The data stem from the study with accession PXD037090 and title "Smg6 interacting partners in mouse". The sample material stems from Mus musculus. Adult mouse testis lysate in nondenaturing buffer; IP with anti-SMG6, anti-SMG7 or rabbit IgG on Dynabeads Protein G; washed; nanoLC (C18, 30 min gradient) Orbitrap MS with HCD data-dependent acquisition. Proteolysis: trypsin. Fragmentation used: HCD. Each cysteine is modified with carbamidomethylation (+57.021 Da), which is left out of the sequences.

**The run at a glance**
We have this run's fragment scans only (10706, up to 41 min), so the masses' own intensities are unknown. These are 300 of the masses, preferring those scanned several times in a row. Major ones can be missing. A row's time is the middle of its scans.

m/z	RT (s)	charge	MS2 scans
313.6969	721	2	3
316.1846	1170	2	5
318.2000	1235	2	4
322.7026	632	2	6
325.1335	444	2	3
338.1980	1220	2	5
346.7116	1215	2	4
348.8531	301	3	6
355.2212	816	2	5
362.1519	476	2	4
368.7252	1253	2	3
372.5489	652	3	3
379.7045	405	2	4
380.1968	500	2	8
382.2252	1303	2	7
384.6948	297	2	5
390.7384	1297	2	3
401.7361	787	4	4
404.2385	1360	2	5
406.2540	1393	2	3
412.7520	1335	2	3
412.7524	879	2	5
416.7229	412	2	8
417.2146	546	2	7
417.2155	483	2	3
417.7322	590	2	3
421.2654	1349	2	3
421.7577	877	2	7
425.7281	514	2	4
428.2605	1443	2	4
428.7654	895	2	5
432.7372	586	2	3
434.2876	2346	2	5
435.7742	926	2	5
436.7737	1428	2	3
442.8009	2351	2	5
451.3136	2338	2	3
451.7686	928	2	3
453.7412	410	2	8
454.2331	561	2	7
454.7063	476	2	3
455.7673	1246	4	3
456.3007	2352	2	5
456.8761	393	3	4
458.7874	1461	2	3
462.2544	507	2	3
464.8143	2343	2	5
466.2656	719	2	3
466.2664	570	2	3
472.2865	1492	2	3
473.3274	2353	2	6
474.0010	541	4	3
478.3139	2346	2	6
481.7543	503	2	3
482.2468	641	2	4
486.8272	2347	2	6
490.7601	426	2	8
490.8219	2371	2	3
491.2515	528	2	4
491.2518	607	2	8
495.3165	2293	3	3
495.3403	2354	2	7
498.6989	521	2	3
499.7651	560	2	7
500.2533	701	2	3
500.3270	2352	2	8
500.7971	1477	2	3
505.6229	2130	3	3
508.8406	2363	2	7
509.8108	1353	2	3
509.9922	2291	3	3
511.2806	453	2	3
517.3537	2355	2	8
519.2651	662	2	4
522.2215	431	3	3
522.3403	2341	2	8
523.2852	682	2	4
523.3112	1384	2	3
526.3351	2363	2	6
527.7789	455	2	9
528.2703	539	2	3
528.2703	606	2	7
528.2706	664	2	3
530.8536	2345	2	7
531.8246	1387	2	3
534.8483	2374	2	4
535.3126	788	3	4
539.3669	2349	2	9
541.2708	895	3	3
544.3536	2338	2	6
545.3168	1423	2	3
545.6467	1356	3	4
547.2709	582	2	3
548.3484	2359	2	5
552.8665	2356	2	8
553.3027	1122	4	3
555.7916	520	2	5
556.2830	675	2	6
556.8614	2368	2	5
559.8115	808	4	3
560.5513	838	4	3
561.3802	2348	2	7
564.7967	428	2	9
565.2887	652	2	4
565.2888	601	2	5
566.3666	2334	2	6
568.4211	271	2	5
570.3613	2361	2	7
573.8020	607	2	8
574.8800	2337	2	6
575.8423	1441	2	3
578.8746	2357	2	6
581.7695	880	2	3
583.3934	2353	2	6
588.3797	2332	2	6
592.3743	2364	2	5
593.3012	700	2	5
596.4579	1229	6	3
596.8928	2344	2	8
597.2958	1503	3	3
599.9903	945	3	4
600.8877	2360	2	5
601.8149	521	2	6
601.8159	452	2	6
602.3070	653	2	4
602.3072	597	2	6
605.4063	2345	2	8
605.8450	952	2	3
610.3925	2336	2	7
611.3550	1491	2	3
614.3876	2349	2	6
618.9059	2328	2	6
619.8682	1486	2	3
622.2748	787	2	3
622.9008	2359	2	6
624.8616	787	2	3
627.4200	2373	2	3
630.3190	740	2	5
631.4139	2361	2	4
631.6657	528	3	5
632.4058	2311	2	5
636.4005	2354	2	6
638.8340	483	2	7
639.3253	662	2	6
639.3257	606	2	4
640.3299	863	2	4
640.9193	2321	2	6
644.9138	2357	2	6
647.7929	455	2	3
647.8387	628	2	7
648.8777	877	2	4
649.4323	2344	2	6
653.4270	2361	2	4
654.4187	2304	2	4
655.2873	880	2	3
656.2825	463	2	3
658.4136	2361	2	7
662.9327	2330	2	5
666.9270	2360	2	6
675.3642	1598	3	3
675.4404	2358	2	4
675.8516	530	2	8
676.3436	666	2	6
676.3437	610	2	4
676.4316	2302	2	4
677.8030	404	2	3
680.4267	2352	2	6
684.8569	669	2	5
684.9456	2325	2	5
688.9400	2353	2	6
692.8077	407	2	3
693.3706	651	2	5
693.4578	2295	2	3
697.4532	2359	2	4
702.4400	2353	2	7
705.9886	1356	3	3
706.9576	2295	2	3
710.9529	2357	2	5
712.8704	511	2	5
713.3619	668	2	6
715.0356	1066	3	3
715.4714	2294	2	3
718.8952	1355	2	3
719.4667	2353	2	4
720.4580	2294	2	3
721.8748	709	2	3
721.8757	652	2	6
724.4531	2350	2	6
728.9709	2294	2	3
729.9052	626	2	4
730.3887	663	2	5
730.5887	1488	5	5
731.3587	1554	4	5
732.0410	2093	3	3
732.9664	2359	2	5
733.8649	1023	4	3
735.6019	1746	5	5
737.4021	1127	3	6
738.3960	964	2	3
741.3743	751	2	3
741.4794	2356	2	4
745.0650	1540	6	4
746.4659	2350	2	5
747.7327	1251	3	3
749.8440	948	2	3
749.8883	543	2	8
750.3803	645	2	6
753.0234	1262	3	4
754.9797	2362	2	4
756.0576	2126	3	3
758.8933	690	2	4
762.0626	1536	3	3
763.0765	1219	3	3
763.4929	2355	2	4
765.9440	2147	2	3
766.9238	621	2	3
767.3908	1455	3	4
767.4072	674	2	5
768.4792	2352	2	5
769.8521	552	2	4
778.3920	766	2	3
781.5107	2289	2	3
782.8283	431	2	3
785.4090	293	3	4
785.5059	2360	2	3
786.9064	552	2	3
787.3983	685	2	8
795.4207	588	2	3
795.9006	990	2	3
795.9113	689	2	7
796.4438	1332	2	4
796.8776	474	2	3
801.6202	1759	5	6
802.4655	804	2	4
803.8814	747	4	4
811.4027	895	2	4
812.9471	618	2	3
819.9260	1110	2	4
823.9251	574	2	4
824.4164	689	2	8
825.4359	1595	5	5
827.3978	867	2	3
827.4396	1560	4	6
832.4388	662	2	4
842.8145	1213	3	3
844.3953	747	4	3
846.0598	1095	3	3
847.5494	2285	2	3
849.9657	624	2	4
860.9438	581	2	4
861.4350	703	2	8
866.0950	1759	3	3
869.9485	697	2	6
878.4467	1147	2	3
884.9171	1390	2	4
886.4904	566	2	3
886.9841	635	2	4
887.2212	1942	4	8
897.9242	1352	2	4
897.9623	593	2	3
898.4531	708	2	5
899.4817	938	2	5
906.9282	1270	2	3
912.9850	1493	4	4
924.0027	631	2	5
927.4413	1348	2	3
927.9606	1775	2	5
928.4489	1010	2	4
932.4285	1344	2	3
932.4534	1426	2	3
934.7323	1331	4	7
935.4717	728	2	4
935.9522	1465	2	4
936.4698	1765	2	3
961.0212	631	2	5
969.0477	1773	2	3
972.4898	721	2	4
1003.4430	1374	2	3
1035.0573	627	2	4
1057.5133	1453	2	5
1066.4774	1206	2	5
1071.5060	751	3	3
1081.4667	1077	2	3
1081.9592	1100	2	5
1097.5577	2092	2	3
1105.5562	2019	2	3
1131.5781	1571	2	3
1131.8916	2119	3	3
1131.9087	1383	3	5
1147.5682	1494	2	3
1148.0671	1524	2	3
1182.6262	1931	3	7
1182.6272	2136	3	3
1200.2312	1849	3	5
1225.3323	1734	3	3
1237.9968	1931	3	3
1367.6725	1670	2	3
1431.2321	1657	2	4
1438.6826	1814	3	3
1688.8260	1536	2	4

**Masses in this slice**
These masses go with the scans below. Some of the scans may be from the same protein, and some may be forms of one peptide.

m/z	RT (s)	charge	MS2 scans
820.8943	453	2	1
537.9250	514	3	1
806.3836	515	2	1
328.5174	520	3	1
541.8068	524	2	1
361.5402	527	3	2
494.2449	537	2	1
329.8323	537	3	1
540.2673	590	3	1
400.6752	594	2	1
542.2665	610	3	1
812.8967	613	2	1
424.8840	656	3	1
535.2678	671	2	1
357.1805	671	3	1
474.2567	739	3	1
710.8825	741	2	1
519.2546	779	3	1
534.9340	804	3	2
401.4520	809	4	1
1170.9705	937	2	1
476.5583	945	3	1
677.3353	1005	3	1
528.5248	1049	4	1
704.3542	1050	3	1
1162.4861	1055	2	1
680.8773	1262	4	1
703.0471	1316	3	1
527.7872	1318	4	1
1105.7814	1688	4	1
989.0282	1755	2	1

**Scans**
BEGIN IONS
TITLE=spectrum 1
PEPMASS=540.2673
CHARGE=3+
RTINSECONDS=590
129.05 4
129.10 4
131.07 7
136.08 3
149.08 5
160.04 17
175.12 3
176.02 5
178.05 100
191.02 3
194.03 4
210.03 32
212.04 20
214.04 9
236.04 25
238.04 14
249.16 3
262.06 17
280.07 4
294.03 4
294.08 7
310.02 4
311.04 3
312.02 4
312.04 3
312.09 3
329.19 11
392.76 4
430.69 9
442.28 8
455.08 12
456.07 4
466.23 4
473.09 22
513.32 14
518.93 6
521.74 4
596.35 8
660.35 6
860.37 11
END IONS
Identified fragments: 175.12 = y1 +R; 329.19 = y3 +GP; 442.28 = y4 +L; 513.32 = y5 +A; 660.35 = y6 +M[+15.9949]; 860.37 = b7; 430.69 = b7^2; 596.35 = y6-CH4SO; 518.93 = precursor-CH4SO^3
Top hit: KREEDSDVM[+15.9949]ALGPR
Confidence: 90%
Lower-ranked matches: none

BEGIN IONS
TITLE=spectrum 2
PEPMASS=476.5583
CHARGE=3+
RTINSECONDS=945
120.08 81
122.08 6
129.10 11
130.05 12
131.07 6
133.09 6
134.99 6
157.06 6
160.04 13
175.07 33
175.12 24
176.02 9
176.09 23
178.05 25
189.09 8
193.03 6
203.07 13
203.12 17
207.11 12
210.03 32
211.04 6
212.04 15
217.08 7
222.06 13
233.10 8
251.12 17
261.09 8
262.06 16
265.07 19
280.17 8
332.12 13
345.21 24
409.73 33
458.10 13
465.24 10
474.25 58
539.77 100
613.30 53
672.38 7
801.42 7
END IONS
Identified fragments: 175.12 = y1 +R; 345.21 = y6^2; 409.73 = y7^2 +E; 474.25 = y8^2 +E; 539.77 = y9^2 +M; 613.30 = y10^2 +F; 203.07 = b2 +DS; 672.38 = y6-NH3; 801.42 = y7-NH3; 465.24 = y8-H2O^2; 332.12 = b3-H2O; 175.07 = a2; 189.09 = internal ST; 233.10 = internal ME-CO; 261.09 = internal ME; 120.08 = immonium F
Top hit: DSFMEEGSTLRR
Confidence: 99%
Lower-ranked matches: none

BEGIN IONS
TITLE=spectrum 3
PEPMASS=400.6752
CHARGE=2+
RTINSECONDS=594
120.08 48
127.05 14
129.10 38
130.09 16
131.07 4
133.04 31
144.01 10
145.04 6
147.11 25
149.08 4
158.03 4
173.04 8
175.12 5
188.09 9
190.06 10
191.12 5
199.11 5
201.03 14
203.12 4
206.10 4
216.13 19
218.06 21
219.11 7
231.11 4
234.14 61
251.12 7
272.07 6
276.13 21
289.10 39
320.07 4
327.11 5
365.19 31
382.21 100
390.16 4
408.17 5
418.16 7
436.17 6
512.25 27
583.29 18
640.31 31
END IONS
Identified fragments: 147.11 = y1 +K; 234.14 = y2 +S; 365.19 = y3 +M; 512.25 = y4 +F; 583.29 = y5 +A; 640.31 = y6 +G; 218.06 = b2 +CG; 289.10 = b3 +A; 436.17 = b4 +F; 129.10 = y1-H2O; 130.09 = y1-NH3; 216.13 = y2-H2O; 418.16 = b4-H2O; 133.04 = a1; 190.06 = a2; 408.17 = a4; 191.12 = internal AF-CO; 219.11 = internal AF; 276.13 = internal GAF; 120.08 = immonium F
Top hit: CGAFMSK
Confidence: 99%
Lower-ranked matches: none

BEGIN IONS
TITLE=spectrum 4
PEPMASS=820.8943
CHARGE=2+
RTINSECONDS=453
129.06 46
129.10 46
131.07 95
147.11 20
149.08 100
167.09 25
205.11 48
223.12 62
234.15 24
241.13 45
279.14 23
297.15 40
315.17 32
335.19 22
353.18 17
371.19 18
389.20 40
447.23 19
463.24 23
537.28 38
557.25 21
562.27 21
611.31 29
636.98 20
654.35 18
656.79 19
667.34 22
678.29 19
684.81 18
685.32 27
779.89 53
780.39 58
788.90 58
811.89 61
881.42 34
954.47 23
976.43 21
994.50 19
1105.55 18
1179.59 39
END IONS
Identified fragments: 147.11 = y1 +K; 234.15 = y2 +S; 335.19 = y3 +T; 881.42 = y9; 994.50 = y10 +L; 1179.59 = y12 +GQ; 654.35 = y13^2 +K; 129.10 = y1-H2O; 389.20 = y4-NH3; 788.90 = precursor-CH4SO^2; 811.89 = precursor-H2O^2
Top hit: EGM[+15.9949]KGQLTEASSATSK
Confidence: 99%
Lower-ranked matches: none

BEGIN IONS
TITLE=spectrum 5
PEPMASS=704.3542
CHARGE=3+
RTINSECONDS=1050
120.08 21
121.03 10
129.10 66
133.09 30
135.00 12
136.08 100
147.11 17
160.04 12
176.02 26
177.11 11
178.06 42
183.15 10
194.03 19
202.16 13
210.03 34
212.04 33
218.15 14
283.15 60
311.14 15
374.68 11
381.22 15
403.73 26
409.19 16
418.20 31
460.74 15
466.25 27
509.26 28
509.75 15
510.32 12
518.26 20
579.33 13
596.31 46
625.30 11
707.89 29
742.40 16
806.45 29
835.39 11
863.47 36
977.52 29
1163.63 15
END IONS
Identified fragments: 147.11 = y1 +K; 218.15 = y2 +A; 381.22 = y3 +Y; 596.31 = y6 +SGA; 806.45 = y8 +PL; 403.73 = y8^2; 863.47 = y9 +G; 977.52 = y10 +N; 1163.63 = y12 +SV; 311.14 = b2 +YF; 374.68 = b6^2; 835.39 = b7 +S; 418.20 = b7^2; 518.26 = b9^2 +IS; 129.10 = y1-H2O; 742.40 = y15-NH3^2; 409.19 = b7-H2O^2; 283.15 = a2; 120.08 = immonium F; 136.08 = immonium Y
Top hit: YFKGDHSISVNGPLSGAYAK
Confidence: 99%
Lower-ranked matches: none

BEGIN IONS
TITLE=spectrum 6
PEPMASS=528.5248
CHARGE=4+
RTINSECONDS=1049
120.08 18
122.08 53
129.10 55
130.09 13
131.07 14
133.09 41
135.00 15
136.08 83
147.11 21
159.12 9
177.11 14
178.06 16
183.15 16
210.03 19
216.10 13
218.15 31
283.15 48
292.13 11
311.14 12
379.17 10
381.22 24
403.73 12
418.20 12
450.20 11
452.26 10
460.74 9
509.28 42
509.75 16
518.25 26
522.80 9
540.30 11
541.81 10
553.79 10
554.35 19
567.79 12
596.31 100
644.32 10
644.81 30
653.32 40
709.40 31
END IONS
The same neutral mass as scan 5, at another charge and at about the same time. Recurring here: scan 5's b2, b7^2, b9^2, y1, y2, y3, y6 and y8^2.
Identified fragments: 147.11 = y1 +K; 218.15 = y2 +A; 381.22 = y3 +Y; 452.26 = y4 +A; 509.28 = y5 +G; 596.31 = y6 +S; 709.40 = y7 +L; 403.73 = y8^2 +P; 311.14 = b2 +YF; 418.20 = b7^2; 518.25 = b9^2 +IS; 567.79 = b10^2 +V; 653.32 = b12^2 +NG; 129.10 = y1-H2O; 130.09 = y1-NH3; 644.32 = b12-H2O^2; 644.81 = b12-NH3^2; 283.15 = a2; 216.10 = internal SGA; 292.13 = internal GAY; 379.17 = internal SGAY; 120.08 = immonium F; 136.08 = immonium Y
Top hit: YFKGDHSISVNGPLSGAYAK
Confidence: 90%
Lower-ranked matches: none

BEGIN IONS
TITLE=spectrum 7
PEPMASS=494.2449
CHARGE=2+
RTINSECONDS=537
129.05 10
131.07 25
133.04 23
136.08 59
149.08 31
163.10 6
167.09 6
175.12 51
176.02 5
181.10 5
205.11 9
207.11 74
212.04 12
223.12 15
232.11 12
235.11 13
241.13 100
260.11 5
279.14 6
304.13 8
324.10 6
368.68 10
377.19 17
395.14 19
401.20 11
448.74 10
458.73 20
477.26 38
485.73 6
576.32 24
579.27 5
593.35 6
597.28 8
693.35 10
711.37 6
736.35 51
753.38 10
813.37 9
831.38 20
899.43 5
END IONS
Identified fragments: 175.12 = y1 +R; 593.35 = y4 +VYR; 753.38 = y5 +C; 377.19 = y5^2; 458.73 = y6^2 +Y; 235.11 = b2 +AY; 395.14 = b3 +C; 813.37 = b6 +VYR; 477.26 = y3-NH3; 576.32 = y4-NH3; 736.35 = y5-NH3; 368.68 = y5-NH3^2; 207.11 = a2; 485.73 = precursor-NH3^2; 232.11 = internal CV-CO; 260.11 = internal CV; 324.10 = internal YC; 579.27 = internal CVYR; 133.04 = immonium C(cam); 136.08 = immonium Y
Top hit: AYCVYRR
Confidence: 90%
Lower-ranked matches: none

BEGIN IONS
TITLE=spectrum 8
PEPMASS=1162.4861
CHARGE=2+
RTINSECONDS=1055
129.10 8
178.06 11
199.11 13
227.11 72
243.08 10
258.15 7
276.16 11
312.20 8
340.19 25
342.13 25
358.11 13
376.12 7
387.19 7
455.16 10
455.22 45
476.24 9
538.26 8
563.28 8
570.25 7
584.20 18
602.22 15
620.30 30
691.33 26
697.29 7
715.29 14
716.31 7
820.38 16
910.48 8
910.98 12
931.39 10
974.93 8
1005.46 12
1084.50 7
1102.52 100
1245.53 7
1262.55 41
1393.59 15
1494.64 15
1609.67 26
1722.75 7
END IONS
Identified fragments: 276.16 = y2 +EK; 476.24 = y4 +AE; 563.28 = y5 +S; 620.30 = y6 +G; 691.33 = y7 +A; 820.38 = y8 +E; 1005.46 = y10 +GQ; 1102.52 = y11 +P; 1262.55 = y12 +C; 1393.59 = y13 +M; 1494.64 = y14 +T; 1609.67 = y15 +D; 1722.75 = y16 +I; 974.93 = y18^2 +PE; 376.12 = b3 +EMD; 602.22 = b5 +PE; 931.39 = b8 +IDT; 129.10 = y1-H2O; 258.15 = y2-H2O; 387.19 = y3-H2O; 1084.50 = y11-H2O; 1245.53 = y12-NH3; 243.08 = b2-H2O; 358.11 = b3-H2O; 455.16 = b4-H2O; 584.20 = b5-H2O; 199.11 = internal PE-CO; 227.11 = internal PE; 340.19 = internal PEI; 342.13 = internal DPE; 455.22 = internal DPEI
Top hit: EMDPEIDTMCPGQEAGSAEEK
Confidence: 90%
Lower-ranked matches: none

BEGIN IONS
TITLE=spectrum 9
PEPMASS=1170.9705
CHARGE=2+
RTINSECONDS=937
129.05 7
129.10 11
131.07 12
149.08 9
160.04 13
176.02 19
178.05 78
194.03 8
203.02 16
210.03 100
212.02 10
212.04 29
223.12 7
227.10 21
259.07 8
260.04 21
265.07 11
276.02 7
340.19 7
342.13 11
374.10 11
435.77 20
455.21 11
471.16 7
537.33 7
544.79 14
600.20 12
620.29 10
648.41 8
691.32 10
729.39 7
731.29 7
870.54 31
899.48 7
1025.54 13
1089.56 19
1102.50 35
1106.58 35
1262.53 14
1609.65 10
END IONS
Identified fragments: 620.29 = y6; 691.32 = y7 +A; 1102.50 = y11; 1262.53 = y12 +C; 1609.65 = y15 +DTM; 731.29 = b6; 129.10 = y1-H2O; 259.07 = b2-H2O; 374.10 = b3-H2O; 471.16 = b4-H2O; 600.20 = b5-H2O
Top hit: EM[+15.9949]DPEIDTMCPGQEAGSAEEK with an M+1 precursor
Confidence: 90%
Lower-ranked matches: none

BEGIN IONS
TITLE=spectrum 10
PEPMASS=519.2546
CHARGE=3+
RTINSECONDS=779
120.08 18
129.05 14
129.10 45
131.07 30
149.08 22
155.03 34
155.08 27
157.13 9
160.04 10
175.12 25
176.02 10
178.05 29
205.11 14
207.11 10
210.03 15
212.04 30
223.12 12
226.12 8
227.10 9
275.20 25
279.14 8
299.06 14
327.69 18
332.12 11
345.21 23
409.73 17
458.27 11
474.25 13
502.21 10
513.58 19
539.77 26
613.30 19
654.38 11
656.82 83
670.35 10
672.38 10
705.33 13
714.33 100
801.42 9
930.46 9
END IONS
Against scan 2, the neutral mass is about 128.09 Da heavier. Recurring here: scan 2's y1, y6^2, y7^2, y8^2, y9^2 and y10^2.
Identified fragments: 175.12 = y1 +R; 345.21 = y6^2; 409.73 = y7^2 +E; 474.25 = y8^2 +E; 539.77 = y9^2 +M; 613.30 = y10^2 +F; 656.82 = y11^2 +S; 714.33 = y12^2 +D; 672.38 = y6-NH3; 801.42 = y7-NH3; 930.46 = y8-NH3; 705.33 = y12-H2O^2; 226.12 = b2-H2O; 227.10 = b2-NH3; 513.58 = precursor-NH3^3; 458.27 = internal STLR; 120.08 = immonium F
Top hit: KDSFMEEGSTLRR
Confidence: 99%
Lower-ranked matches: none

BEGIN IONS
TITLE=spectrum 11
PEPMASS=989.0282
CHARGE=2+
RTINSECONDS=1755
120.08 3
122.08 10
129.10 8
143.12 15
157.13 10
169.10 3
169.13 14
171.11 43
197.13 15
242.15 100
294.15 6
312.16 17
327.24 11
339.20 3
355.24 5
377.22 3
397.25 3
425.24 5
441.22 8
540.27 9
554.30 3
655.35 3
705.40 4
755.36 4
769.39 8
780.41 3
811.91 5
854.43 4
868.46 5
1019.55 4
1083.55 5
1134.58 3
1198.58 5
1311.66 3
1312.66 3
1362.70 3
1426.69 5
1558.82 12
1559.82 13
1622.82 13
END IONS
Identified fragments: 294.15 = y2 +M[+15.9949]K; 441.22 = y3 +F; 554.30 = y4 +L; 655.35 = y5 +T; 769.39 = y6 +N; 868.46 = y7 +V; 1083.55 = y9 +SQ; 1198.58 = y10 +D; 1311.66 = y11 +L; 1426.69 = y12 +D; 1622.82 = y14 +PV; 811.91 = y14^2; 171.11 = b2 +GI; 242.15 = b3 +A; 355.24 = b4 +I; 129.10 = y1-H2O; 377.22 = y3-CH4SO; 705.40 = y6-CH4SO; 1019.55 = y9-CH4SO; 1134.58 = y10-CH4SO; 1362.70 = y12-CH4SO; 1558.82 = y14-CH4SO; 143.12 = a2; 327.24 = a4; 169.13 = internal PV-CO; 197.13 = internal PV; 312.16 = internal PVD; 425.24 = internal IPVD; 540.27 = internal PVDLD; 120.08 = immonium F; 1312.66 = y11 isotope; 1559.82 = y14-CH4SO isotope
Top hit: GIAIPVDLDSQVNTLFM[+15.9949]K
Confidence: 99%
Lower-ranked matches: none

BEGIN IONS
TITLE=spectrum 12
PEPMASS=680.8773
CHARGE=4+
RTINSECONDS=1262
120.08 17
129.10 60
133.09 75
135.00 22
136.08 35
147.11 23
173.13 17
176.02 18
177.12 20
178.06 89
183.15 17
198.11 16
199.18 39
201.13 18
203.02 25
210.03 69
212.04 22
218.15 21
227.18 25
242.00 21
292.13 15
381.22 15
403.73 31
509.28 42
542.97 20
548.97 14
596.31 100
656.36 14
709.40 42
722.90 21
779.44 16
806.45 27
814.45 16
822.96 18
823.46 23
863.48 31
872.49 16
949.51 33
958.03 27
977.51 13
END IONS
Compared with scan 6, this peptide measures about 609.41 Da heavier. Shared peaks include that scan's y1, y2, y3, y5, y6, y7 and y8^2. Shifted by that mass, divided by the ion's charge: scan 6's b7^2 to 722.90 (b12^2 here), b9^2 to 822.96 (b14^2 here), b10^2 to 872.49 (b15^2 here), b12^2 to 958.03 (b17^2 here).
Identified fragments: 147.11 = y1 +K; 218.15 = y2 +A; 381.22 = y3 +Y; 509.28 = y5 +GA; 596.31 = y6 +S; 709.40 = y7 +L; 806.45 = y8 +P; 403.73 = y8^2; 863.48 = y9 +G; 977.51 = y10 +N; 227.18 = b2 +IL; 722.90 = b12^2; 779.44 = b13^2 +I; 822.96 = b14^2 +S; 548.97 = b14^3; 872.49 = b15^2 +V; 958.03 = b17^2 +NG; 129.10 = y1-H2O; 201.13 = y2-NH3; 814.45 = b14-NH3^2; 949.51 = b17-NH3^2; 199.18 = a2; 292.13 = internal GAY; 120.08 = immonium F; 136.08 = immonium Y; 823.46 = b14^2 isotope
Top hit: ILLNRYFKGDHSISVNGPLSGAYAK
Confidence: 90%
Lower-ranked matches: none

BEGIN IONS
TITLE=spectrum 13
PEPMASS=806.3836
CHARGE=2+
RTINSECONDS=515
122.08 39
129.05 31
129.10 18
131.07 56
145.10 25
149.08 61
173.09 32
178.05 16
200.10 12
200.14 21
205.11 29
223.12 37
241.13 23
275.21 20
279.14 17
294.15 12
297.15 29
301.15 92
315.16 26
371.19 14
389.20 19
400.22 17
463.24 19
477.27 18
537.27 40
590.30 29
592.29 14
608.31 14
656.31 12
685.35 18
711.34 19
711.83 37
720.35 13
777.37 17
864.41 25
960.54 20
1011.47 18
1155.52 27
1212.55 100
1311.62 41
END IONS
Identified fragments: 275.21 = y2 +KK; 477.27 = y4 +SD; 592.29 = y5 +D; 720.35 = y6 +Q; 777.37 = y7 +G; 864.41 = y8 +S; 1011.47 = y9 +F; 1155.52 = y11 +GS; 1212.55 = y12 +G; 1311.62 = y13 +V; 656.31 = y13^2; 173.09 = b2 +TA; 301.15 = b3 +Q; 400.22 = b4 +V; 129.10 = y1-H2O; 711.34 = y14-H2O^2; 711.83 = y14-NH3^2; 145.10 = a2; 200.10 = internal AQ
Top hit: TAQVGGSFSGQDSDKK
Confidence: 99%
Lower-ranked matches: none

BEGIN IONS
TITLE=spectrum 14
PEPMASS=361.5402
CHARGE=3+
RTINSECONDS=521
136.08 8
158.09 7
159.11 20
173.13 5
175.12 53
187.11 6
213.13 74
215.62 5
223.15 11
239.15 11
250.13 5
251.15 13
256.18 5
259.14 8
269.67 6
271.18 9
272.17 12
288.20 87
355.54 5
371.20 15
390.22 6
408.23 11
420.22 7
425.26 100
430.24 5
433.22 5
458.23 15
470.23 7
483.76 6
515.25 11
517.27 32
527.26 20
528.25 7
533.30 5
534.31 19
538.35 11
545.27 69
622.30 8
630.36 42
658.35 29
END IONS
Identified fragments: 175.12 = y1 +R; 288.20 = y2 +L; 425.26 = y3 +H; 213.13 = y3^2; 538.35 = y4 +L; 269.67 = y4^2; 256.18 = b2 +VR; 371.20 = b3 +D; 458.23 = b4 +S; 545.27 = b5 +S; 658.35 = b6 +L; 158.09 = y1-NH3; 271.18 = y2-NH3; 408.23 = y3-NH3; 483.76 = y8-NH3^2; 239.15 = b2-NH3; 527.26 = b5-H2O; 430.24 = a4; 517.27 = a5; 630.36 = a6; 355.54 = precursor-H2O^3; 223.15 = internal LH-CO; 251.15 = internal LH
Top hit: VRDSSLHLR
Confidence: 99%
Lower-ranked matches: none

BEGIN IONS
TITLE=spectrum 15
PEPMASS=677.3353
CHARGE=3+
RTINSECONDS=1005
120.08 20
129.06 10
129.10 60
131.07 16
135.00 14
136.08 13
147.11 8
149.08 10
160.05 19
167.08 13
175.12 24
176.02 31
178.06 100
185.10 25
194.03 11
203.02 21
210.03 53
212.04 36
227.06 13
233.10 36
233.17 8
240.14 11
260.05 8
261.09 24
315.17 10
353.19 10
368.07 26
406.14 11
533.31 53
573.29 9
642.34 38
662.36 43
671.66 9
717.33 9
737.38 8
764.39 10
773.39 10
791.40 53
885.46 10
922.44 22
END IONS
Identified fragments: 175.12 = y1 +R; 533.31 = y5; 662.36 = y6 +E; 791.40 = y7 +E; 922.44 = y8 +M; 764.39 = y13^2; 885.46 = y15^2 +LE; 261.09 = b2 +EM; 773.39 = y7-H2O; 233.10 = a2; 671.66 = precursor-NH3^3; 120.08 = immonium F
Top hit: EMLEKKDSFMEEGSTLR
Confidence: 90%
Lower-ranked matches: none

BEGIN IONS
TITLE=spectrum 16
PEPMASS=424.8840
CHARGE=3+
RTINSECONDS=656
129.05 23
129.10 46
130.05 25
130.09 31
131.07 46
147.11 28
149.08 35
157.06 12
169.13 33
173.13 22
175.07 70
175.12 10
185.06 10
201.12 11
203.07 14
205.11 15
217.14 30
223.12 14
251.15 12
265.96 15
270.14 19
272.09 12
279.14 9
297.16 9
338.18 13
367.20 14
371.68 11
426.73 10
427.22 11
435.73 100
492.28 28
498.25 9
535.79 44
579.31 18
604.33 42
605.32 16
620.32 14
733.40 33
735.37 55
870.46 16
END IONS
Identified fragments: 147.11 = y1 +K; 620.32 = y5; 733.40 = y6 +L; 367.20 = y6^2; 870.46 = y7 +H; 435.73 = y7^2; 492.28 = y8^2 +L; 535.79 = y9^2 +S; 579.31 = y10^2 +S; 203.07 = b2 +DS; 498.25 = b9^2; 129.10 = y1-H2O; 130.09 = y1-NH3; 426.73 = y7-H2O^2; 427.22 = y7-NH3^2; 185.06 = b2-H2O; 272.09 = b3-H2O; 175.07 = a2; 173.13 = internal SL-CO; 201.12 = internal SL; 251.15 = internal LH; 338.18 = internal SLH
Top hit: DSSLHLREGMK
Confidence: 99%
Lower-ranked matches: none

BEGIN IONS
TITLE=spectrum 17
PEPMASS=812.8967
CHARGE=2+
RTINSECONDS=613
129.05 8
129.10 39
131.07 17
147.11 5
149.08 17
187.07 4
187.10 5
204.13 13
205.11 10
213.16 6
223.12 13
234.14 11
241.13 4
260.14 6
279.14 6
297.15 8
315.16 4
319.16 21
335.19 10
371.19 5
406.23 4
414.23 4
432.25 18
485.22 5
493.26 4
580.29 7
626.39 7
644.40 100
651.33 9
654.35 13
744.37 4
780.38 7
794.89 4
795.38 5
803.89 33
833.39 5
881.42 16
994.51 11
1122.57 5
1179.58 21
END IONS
Against scan 4, the neutral mass is about 16.00 Da lighter. Recurring here: that scan's y1, y2, y3, y9, y10, y12 and y13^2.
Identified fragments: 147.11 = y1 +K; 234.14 = y2 +S; 335.19 = y3 +T; 406.23 = y4 +A; 493.26 = y5 +S; 580.29 = y6 +S; 651.33 = y7 +A; 780.38 = y8 +E; 881.42 = y9 +T; 994.51 = y10 +L; 1122.57 = y11 +Q; 1179.58 = y12 +G; 654.35 = y13^2 +K; 187.07 = b2 +EG; 744.37 = b7; 129.10 = y1-H2O; 485.22 = b5-H2O; 803.89 = precursor-H2O^2
Top hit: EGMKGQLTEASSATSK
Confidence: 99%
Lower-ranked matches: none

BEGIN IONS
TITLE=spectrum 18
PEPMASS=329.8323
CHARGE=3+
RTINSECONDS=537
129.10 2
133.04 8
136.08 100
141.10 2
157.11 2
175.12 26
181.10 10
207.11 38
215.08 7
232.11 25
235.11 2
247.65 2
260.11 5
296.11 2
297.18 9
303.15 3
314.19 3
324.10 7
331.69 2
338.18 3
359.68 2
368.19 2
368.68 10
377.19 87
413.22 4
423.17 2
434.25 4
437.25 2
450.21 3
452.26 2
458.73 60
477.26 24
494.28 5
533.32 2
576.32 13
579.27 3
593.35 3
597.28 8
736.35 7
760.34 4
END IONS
The same neutral mass as scan 7, at another charge and at about the same time. The peaks in common include that scan's b2, y1, y4, y5^2 and y6^2.
Identified fragments: 175.12 = y1 +R; 494.28 = y3 +YR; 247.65 = y3^2; 593.35 = y4 +V; 297.18 = y4^2; 377.19 = y5^2 +C; 458.73 = y6^2 +Y; 235.11 = b2 +AY; 157.11 = y1-H2O; 314.19 = y2-NH3; 477.26 = y3-NH3; 576.32 = y4-NH3; 736.35 = y5-NH3; 368.68 = y5-NH3^2; 450.21 = y6-NH3^2; 207.11 = a2; 232.11 = internal CV-CO; 260.11 = internal CV; 296.11 = internal YC-CO; 324.10 = internal YC; 423.17 = internal YCV; 579.27 = internal CVYR; 133.04 = immonium C(cam); 136.08 = immonium Y
Top hit: AYCVYRR
Confidence: 99%
Lower-ranked matches: none

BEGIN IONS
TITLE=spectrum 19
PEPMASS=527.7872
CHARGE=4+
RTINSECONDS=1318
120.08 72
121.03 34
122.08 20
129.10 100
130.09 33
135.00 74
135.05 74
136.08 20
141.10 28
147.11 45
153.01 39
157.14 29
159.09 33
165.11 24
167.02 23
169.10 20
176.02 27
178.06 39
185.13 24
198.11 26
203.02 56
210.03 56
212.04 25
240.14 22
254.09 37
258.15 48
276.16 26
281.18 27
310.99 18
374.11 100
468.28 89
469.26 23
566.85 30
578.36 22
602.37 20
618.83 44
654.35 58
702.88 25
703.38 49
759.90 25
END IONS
Identified fragments: 147.11 = y1 +K; 276.16 = y2 +E; 468.28 = y7^2; 618.83 = y9^2 +WD; 654.35 = y10^2 +A; 702.88 = y11^2 +P; 759.90 = y13^2 +GG; 703.38 = b7; 129.10 = y1-H2O; 130.09 = y1-NH3; 258.15 = y2-H2O; 120.08 = immonium F; 136.08 = immonium Y; 159.09 = immonium W
Top hit: FKEALGGPAWDYRNIIEK with an M+1 precursor
Confidence: 90%
Lower-ranked matches: none

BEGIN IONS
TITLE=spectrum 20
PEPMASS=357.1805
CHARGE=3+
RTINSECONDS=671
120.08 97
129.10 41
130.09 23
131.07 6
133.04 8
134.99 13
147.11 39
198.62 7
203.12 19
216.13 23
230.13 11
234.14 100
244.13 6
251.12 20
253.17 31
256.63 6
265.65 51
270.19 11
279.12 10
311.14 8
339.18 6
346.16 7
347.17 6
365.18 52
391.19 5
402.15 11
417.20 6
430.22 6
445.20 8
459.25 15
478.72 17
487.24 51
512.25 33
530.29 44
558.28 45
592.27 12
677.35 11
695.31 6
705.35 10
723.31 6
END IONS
Against scan 3, the neutral mass is about 269.18 Da heavier. Shared peaks include scan 3's y1, y2, y3 and y4. Shifted by that mass: scan 3's b2 to 487.24 (b4 here), b3 to 558.28 (b5 here), b4 to 705.35 (b6 here).
Identified fragments: 147.11 = y1 +K; 234.14 = y2 +S; 365.18 = y3 +M; 512.25 = y4 +F; 256.63 = y4^2; 478.72 = y8^2; 270.19 = b2 +IR; 430.22 = b3 +C; 487.24 = b4 +G; 244.13 = b4^2; 558.28 = b5 +A; 705.35 = b6 +F; 129.10 = y1-H2O; 130.09 = y1-NH3; 216.13 = y2-H2O; 347.17 = y3-H2O; 253.17 = b2-NH3; 459.25 = a4; 530.29 = a5; 677.35 = a6; 251.12 = internal FM-CO; 279.12 = internal FM; 445.20 = internal RCGA; 120.08 = immonium F; 133.04 = immonium C(cam)
Top hit: IRCGAFMSK
Confidence: 99%
Lower-ranked matches: none

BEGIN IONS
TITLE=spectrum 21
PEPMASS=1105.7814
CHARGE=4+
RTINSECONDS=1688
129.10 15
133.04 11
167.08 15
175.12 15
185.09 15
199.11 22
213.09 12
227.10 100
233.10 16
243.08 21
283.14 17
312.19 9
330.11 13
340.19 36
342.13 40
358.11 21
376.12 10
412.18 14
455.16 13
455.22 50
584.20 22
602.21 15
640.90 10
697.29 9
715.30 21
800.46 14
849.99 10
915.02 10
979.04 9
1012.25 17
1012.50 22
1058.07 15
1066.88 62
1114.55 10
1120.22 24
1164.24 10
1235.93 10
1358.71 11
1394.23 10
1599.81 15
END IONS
Identified fragments: 175.12 = y1 +R; 640.90 = y11^2; 800.46 = y14^2 +TMS; 849.99 = y15^2 +V; 979.04 = y17^2 +EE; 1058.07 = y19^2 +SA; 1358.71 = y25^2; 1394.23 = y26^2 +A; 1599.81 = y30^2; 1066.88 = y30^3; 1120.22 = y31^3 +C; 1235.93 = y34^3 +DTM; 376.12 = b3 +EMD; 602.21 = b5 +PE; 715.30 = b6 +I; 243.08 = b2-H2O; 358.11 = b3-H2O; 455.16 = b4-H2O; 584.20 = b5-H2O; 697.29 = b6-H2O; 233.10 = a2; 167.08 = internal SP-H2O; 185.09 = internal SP; 199.11 = internal PE-CO; 213.09 = internal DP; 227.10 = internal PE; 283.14 = internal PGQ; 340.19 = internal PEI; 342.13 = internal DPE; 412.18 = internal PGQE; 455.22 = internal DPEI; 133.04 = immonium C(cam)
Top hit: EMDPEIDTMCPGQEAGSAEEKSAEEVTMSPAITIMRPILR
Confidence: 90%
Lower-ranked matches: none

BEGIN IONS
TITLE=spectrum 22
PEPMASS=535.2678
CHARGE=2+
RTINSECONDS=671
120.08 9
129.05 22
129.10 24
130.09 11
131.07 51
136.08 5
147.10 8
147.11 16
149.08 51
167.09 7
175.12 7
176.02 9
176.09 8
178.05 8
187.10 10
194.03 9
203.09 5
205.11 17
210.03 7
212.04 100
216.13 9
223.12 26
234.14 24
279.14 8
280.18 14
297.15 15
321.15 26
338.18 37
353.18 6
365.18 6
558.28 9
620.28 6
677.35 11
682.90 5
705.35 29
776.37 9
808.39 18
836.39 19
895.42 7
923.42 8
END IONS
Same neutral mass as scan 20, in a different charge state and at about the same time. The peaks in common include scan 20's b5, b6, y1, y2 and y3.
Identified fragments: 147.11 = y1 +K; 234.14 = y2 +S; 365.18 = y3 +M; 558.28 = b5; 705.35 = b6 +F; 353.18 = b6^2; 836.39 = b7 +M; 923.42 = b8 +S; 129.10 = y1-H2O; 130.09 = y1-NH3; 216.13 = y2-H2O; 677.35 = a6; 808.39 = a7; 895.42 = a8; 120.08 = immonium F
Top hit: IRCGAFMSK
Confidence: 99%
Lower-ranked matches: none

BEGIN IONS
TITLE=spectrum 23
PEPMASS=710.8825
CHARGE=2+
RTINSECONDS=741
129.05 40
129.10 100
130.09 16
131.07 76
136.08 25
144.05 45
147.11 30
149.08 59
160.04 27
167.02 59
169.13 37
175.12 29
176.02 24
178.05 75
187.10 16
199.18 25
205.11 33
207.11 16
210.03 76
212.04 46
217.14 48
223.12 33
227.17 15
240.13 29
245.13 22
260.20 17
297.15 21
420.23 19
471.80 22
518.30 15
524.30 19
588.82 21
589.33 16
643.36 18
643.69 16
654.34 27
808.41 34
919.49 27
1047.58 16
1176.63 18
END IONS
Identified fragments: 147.11 = y1 +K; 260.20 = y2 +I; 420.23 = y3 +C; 919.49 = y7; 1047.58 = y8 +K; 524.30 = y8^2; 1176.63 = y9 +E; 588.82 = y9^2; 654.34 = y10^2 +M; 245.13 = b2 +LM; 129.10 = y1-H2O; 130.09 = y1-NH3; 217.14 = a2
Top hit: LMEKEEKLCIK
Confidence: 99%
Lower-ranked matches: none

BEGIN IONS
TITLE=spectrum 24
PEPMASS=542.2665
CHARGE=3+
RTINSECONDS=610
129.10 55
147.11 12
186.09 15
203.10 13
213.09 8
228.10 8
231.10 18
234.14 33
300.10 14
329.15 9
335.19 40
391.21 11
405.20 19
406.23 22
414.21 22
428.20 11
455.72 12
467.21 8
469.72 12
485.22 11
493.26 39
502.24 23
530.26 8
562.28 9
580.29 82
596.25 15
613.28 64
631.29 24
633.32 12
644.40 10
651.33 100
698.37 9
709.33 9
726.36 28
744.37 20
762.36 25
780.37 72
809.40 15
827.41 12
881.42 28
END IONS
Same neutral mass as scan 17, at another charge and at about the same time. Recurring here: scan 17's y2, y3, y4, y5, y6, y7, y8 and y9.
Identified fragments: 147.11 = y1 +K; 234.14 = y2 +S; 335.19 = y3 +T; 406.23 = y4 +A; 493.26 = y5 +S; 580.29 = y6 +S; 651.33 = y7 +A; 780.37 = y8 +E; 881.42 = y9 +T; 631.29 = b6; 744.37 = b7 +L; 129.10 = y1-H2O; 562.28 = y6-H2O; 633.32 = y7-H2O; 762.36 = y8-H2O; 300.10 = b3-H2O; 428.20 = b4-H2O; 485.22 = b5-H2O; 613.28 = b6-H2O; 726.36 = b7-H2O; 827.41 = b8-H2O; 414.21 = b8-H2O^2; 186.09 = internal GQ; 203.10 = internal TE-CO; 213.09 = internal TE-H2O; 231.10 = internal TE
Top hit: EGMKGQLTEASSATSK
Confidence: 99%
Lower-ranked matches: none

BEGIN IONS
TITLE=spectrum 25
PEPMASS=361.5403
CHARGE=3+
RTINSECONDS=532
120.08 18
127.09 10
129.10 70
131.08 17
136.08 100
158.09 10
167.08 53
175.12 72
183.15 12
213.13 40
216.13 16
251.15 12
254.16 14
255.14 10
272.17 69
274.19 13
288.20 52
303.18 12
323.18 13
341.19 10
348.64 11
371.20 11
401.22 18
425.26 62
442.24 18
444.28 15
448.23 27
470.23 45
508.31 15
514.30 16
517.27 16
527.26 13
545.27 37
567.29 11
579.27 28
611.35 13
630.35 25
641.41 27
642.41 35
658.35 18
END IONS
The same precursor as scan 14 and at about the same time. The peaks in common include scan 14's b3, b5, b6, y1, y2, y3 and y3^2.
Identified fragments: 175.12 = y1 +R; 288.20 = y2 +L; 425.26 = y3 +H; 213.13 = y3^2; 371.20 = b3 +VRD; 545.27 = b5 +SS; 658.35 = b6 +L; 158.09 = y1-NH3; 120.08 = b2-NH3^2; 527.26 = b5-H2O; 517.27 = a5; 630.35 = a6
Top hit: VRDSSLHLR
Confidence: 98%
Lower-ranked matches: none

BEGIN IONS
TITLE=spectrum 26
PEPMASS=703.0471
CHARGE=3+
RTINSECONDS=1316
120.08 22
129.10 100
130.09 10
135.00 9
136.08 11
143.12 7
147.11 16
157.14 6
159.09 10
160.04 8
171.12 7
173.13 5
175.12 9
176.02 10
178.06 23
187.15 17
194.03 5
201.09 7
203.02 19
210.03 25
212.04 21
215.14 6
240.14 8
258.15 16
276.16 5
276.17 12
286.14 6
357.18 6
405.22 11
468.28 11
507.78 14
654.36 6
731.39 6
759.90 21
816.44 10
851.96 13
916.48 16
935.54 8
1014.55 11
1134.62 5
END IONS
Identified fragments: 147.11 = y1 +K; 276.16 = y2 +E; 935.54 = y7; 468.28 = y7^2; 731.39 = y12^2; 759.90 = y13^2 +G; 816.44 = y14^2 +L; 851.96 = y15^2 +A; 276.17 = b2 +FK; 405.22 = b3 +E; 916.48 = b16^2; 129.10 = y1-H2O; 130.09 = y1-NH3; 258.15 = y2-H2O; 120.08 = immonium F; 136.08 = immonium Y; 159.09 = immonium W
Top hit: FKEALGGPAWDYRNIIEK
Confidence: 90%
Lower-ranked matches: none

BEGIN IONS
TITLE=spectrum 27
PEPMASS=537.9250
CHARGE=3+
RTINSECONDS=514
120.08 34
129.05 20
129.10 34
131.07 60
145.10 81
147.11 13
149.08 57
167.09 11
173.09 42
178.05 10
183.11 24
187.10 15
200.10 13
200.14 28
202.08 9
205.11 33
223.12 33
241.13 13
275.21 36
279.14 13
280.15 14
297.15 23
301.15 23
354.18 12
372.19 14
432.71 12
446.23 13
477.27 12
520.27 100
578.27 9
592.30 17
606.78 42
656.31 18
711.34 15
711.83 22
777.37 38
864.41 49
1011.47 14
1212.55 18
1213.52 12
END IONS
The same neutral mass as scan 13, at another charge and at about the same time. Shared peaks include scan 13's y2, y4, y5, y7, y8, y9, y12 and y13^2.
Identified fragments: 147.11 = y1 +K; 275.21 = y2 +K; 477.27 = y4 +SD; 592.30 = y5 +D; 777.37 = y7 +GQ; 864.41 = y8 +S; 432.71 = y8^2; 1011.47 = y9 +F; 578.27 = y11^2 +GS; 1212.55 = y12 +G; 606.78 = y12^2; 656.31 = y13^2 +V; 173.09 = b2 +TA; 301.15 = b3 +Q; 129.10 = y1-H2O; 711.34 = y14-H2O^2; 711.83 = y14-NH3^2; 145.10 = a2; 200.10 = internal AQ; 202.08 = internal GGS; 120.08 = immonium F
Top hit: TAQVGGSFSGQDSDKK
Confidence: 99%
Lower-ranked matches: none

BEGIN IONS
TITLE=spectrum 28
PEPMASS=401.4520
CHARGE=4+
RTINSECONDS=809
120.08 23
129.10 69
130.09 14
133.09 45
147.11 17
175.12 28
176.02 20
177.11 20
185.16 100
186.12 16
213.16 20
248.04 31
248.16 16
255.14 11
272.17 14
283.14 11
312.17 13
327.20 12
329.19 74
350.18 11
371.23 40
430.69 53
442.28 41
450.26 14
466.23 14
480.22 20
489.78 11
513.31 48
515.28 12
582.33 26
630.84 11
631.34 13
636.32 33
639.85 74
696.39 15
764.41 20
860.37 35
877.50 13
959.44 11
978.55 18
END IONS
Relative to scan 1, the neutral mass is about 16.00 Da lighter. The peaks in common include scan 1's b7, b7^2, y1, y3, y4 and y5.
Identified fragments: 175.12 = y1 +R; 272.17 = y2 +P; 329.19 = y3 +G; 442.28 = y4 +L; 513.31 = y5 +A; 860.37 = b7; 430.69 = b7^2; 959.44 = b8 +V; 480.22 = b8^2; 255.14 = y2-NH3; 312.17 = y3-NH3
Top hit: KREEDSDVMALGPR
Confidence: 99%
Lower-ranked matches: none

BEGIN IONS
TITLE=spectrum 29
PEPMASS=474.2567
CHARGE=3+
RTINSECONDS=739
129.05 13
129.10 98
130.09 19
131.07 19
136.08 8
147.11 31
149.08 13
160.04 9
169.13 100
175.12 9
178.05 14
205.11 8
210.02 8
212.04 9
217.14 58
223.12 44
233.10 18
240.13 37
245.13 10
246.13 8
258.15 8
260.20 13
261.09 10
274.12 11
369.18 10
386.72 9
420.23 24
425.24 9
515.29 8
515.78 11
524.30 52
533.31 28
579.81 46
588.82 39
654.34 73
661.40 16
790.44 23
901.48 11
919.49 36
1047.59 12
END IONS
The same neutral mass as scan 23, in a different charge state and at about the same time. Shared peaks include scan 23's y1, y2, y3, y7, y8, y8^2, y9^2 and y10^2.
Identified fragments: 147.11 = y1 +K; 260.20 = y2 +I; 420.23 = y3 +C; 533.31 = y4 +L; 661.40 = y5 +K; 790.44 = y6 +E; 919.49 = y7 +E; 1047.59 = y8 +K; 524.30 = y8^2; 588.82 = y9^2 +E; 654.34 = y10^2 +M; 245.13 = b2 +LM; 129.10 = y1-H2O; 130.09 = y1-NH3; 386.72 = y6-H2O^2; 901.48 = y7-H2O; 515.29 = y8-H2O^2; 515.78 = y8-NH3^2; 579.81 = y9-H2O^2; 217.14 = a2; 233.10 = internal ME-CO; 240.13 = internal EK-H2O; 246.13 = internal LC-CO; 258.15 = internal EK; 261.09 = internal ME; 274.12 = internal LC
Top hit: LMEKEEKLCIK
Confidence: 99%
Lower-ranked matches: none

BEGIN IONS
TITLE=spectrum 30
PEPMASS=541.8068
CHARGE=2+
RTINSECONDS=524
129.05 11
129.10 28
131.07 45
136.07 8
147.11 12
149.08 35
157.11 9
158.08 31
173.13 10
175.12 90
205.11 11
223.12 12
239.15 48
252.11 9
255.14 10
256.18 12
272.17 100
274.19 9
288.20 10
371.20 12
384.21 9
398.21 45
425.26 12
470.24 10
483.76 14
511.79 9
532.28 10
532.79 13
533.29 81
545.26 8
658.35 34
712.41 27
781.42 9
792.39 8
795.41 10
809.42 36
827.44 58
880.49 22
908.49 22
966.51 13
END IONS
The same neutral mass as scan 25, in a different charge state and at about the same time. The peaks in common include that scan's b3, b5, b6, y1, y2 and y3.
Identified fragments: 175.12 = y1 +R; 288.20 = y2 +L; 425.26 = y3 +H; 712.41 = y6 +SSL; 827.44 = y7 +D; 256.18 = b2 +VR; 371.20 = b3 +D; 545.26 = b5 +SS; 658.35 = b6 +L; 795.41 = b7 +H; 398.21 = b7^2; 908.49 = b8 +L; 157.11 = y1-H2O; 809.42 = y7-H2O; 966.51 = y8-NH3; 483.76 = y8-NH3^2; 239.15 = b2-NH3; 532.79 = precursor-H2O^2; 533.29 = precursor-NH3^2
Top hit: VRDSSLHLR
Confidence: 99%
Lower-ranked matches: none

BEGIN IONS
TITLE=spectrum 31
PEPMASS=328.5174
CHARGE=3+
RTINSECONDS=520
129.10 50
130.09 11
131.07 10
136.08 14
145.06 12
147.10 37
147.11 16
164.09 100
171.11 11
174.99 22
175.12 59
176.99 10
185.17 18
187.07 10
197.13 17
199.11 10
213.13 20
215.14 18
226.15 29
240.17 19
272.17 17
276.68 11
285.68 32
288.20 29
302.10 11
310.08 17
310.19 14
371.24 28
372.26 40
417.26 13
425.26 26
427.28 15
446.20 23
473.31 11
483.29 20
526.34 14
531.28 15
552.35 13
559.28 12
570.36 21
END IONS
Compared with scan 14, this peptide measures about 99.07 Da lighter. Recurring here: that scan's y1, y2, y3 and y3^2. Moved by the same mass: scan 14's b5 to 446.20 (b4 here), b6 to 559.28 (b5 here).
Identified fragments: 175.12 = y1 +R; 288.20 = y2 +L; 425.26 = y3 +H; 213.13 = y3^2; 446.20 = b4; 559.28 = b5 +L; 531.28 = a5
Top hit: RDSSLHLR
Confidence: 95%
Lower-ranked matches: none

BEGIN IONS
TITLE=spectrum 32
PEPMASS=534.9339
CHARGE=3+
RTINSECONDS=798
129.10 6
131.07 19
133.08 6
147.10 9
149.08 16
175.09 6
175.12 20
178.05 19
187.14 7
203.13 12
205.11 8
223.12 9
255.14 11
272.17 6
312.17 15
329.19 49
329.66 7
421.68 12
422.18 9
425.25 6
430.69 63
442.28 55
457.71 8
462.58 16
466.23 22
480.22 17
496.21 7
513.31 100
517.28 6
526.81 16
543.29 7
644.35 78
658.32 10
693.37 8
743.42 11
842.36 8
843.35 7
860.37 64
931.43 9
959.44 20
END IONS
Same neutral mass as scan 28, at another charge and at about the same time. Recurring here: that scan's b7^2, b8, b8^2, y1, y2, y3, y4 and y5.
Identified fragments: 175.12 = y1 +R; 272.17 = y2 +P; 329.19 = y3 +G; 442.28 = y4 +L; 513.31 = y5 +A; 644.35 = y6 +M; 743.42 = y7 +V; 543.29 = b4; 658.32 = b5 +D; 329.66 = b5^2; 860.37 = b7 +SD; 430.69 = b7^2; 959.44 = b8 +V; 480.22 = b8^2; 255.14 = y2-NH3; 312.17 = y3-NH3; 425.25 = y4-NH3; 842.36 = b7-H2O; 843.35 = b7-NH3; 421.68 = b7-H2O^2; 422.18 = b7-NH3^2
Top hit: KREEDSDVMALGPR
Confidence: 99%
Lower-ranked matches: none

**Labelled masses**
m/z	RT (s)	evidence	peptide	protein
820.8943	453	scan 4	EGM[+15.9949]KGQLTEASSATSK	Itpr2
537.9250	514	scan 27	TAQVGGSFSGQDSDKK	Itpr2
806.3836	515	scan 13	TAQVGGSFSGQDSDKK	Itpr2
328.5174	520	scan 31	RDSSLHLR	Itpr2
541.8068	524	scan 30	VRDSSLHLR	Itpr2
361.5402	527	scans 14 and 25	VRDSSLHLR	Itpr2
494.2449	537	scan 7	AYCVYRR	Itpr2
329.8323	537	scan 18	AYCVYRR	Itpr2
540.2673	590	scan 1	KREEDSDVM[+15.9949]ALGPR	Itpr2
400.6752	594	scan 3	CGAFMSK	Itpr2
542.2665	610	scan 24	EGMKGQLTEASSATSK	Itpr2
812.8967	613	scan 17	EGMKGQLTEASSATSK	Itpr2
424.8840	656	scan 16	DSSLHLREGMK	Itpr2
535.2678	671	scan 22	IRCGAFMSK	Itpr2
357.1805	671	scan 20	IRCGAFMSK	Itpr2
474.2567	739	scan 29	LMEKEEKLCIK	Itpr2
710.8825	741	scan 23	LMEKEEKLCIK	Itpr2
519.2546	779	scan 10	KDSFMEEGSTLRR	Itpr2
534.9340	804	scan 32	KREEDSDVMALGPR	Itpr2
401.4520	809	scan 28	KREEDSDVMALGPR	Itpr2
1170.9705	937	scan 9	EM[+15.9949]DPEIDTMCPGQEAGSAEEK with an M+1 precursor	Itpr2
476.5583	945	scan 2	DSFMEEGSTLRR	Itpr2
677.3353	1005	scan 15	EMLEKKDSFMEEGSTLR	Itpr2
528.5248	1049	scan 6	YFKGDHSISVNGPLSGAYAK	Itpr2
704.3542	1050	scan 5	YFKGDHSISVNGPLSGAYAK	Itpr2
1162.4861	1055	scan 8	EMDPEIDTMCPGQEAGSAEEK	Itpr2
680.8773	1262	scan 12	ILLNRYFKGDHSISVNGPLSGAYAK	Itpr2
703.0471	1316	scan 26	FKEALGGPAWDYRNIIEK	Itpr2
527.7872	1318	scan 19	FKEALGGPAWDYRNIIEK with an M+1 precursor	Itpr2
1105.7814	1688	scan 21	EMDPEIDTMCPGQEAGSAEEKSAEEVTMSPAITIMRPILR	Itpr2
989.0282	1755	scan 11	GIAIPVDLDSQVNTLFM[+15.9949]K	Itpr2

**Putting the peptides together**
- Scans 1, 2, 3, 4, 5, 6, 7, 8, 9, 10, 11, 12, 13, 14, 15, 16, 17, 18, 19, 20, 21, 22, 23, 24, 25, 26, 27, 28, 29, 30, 31 and 32: 19 peptides of Inositol 1,4,5-trisphosphate-gated calcium channel ITPR2 (Itpr2, Q9Z329). These scans cover residues 1548-1565, 1588-1605, 1647-1655, 1663-1673, 1680-1738, 1836-1849 and 1852-1923 of its 2701 residues.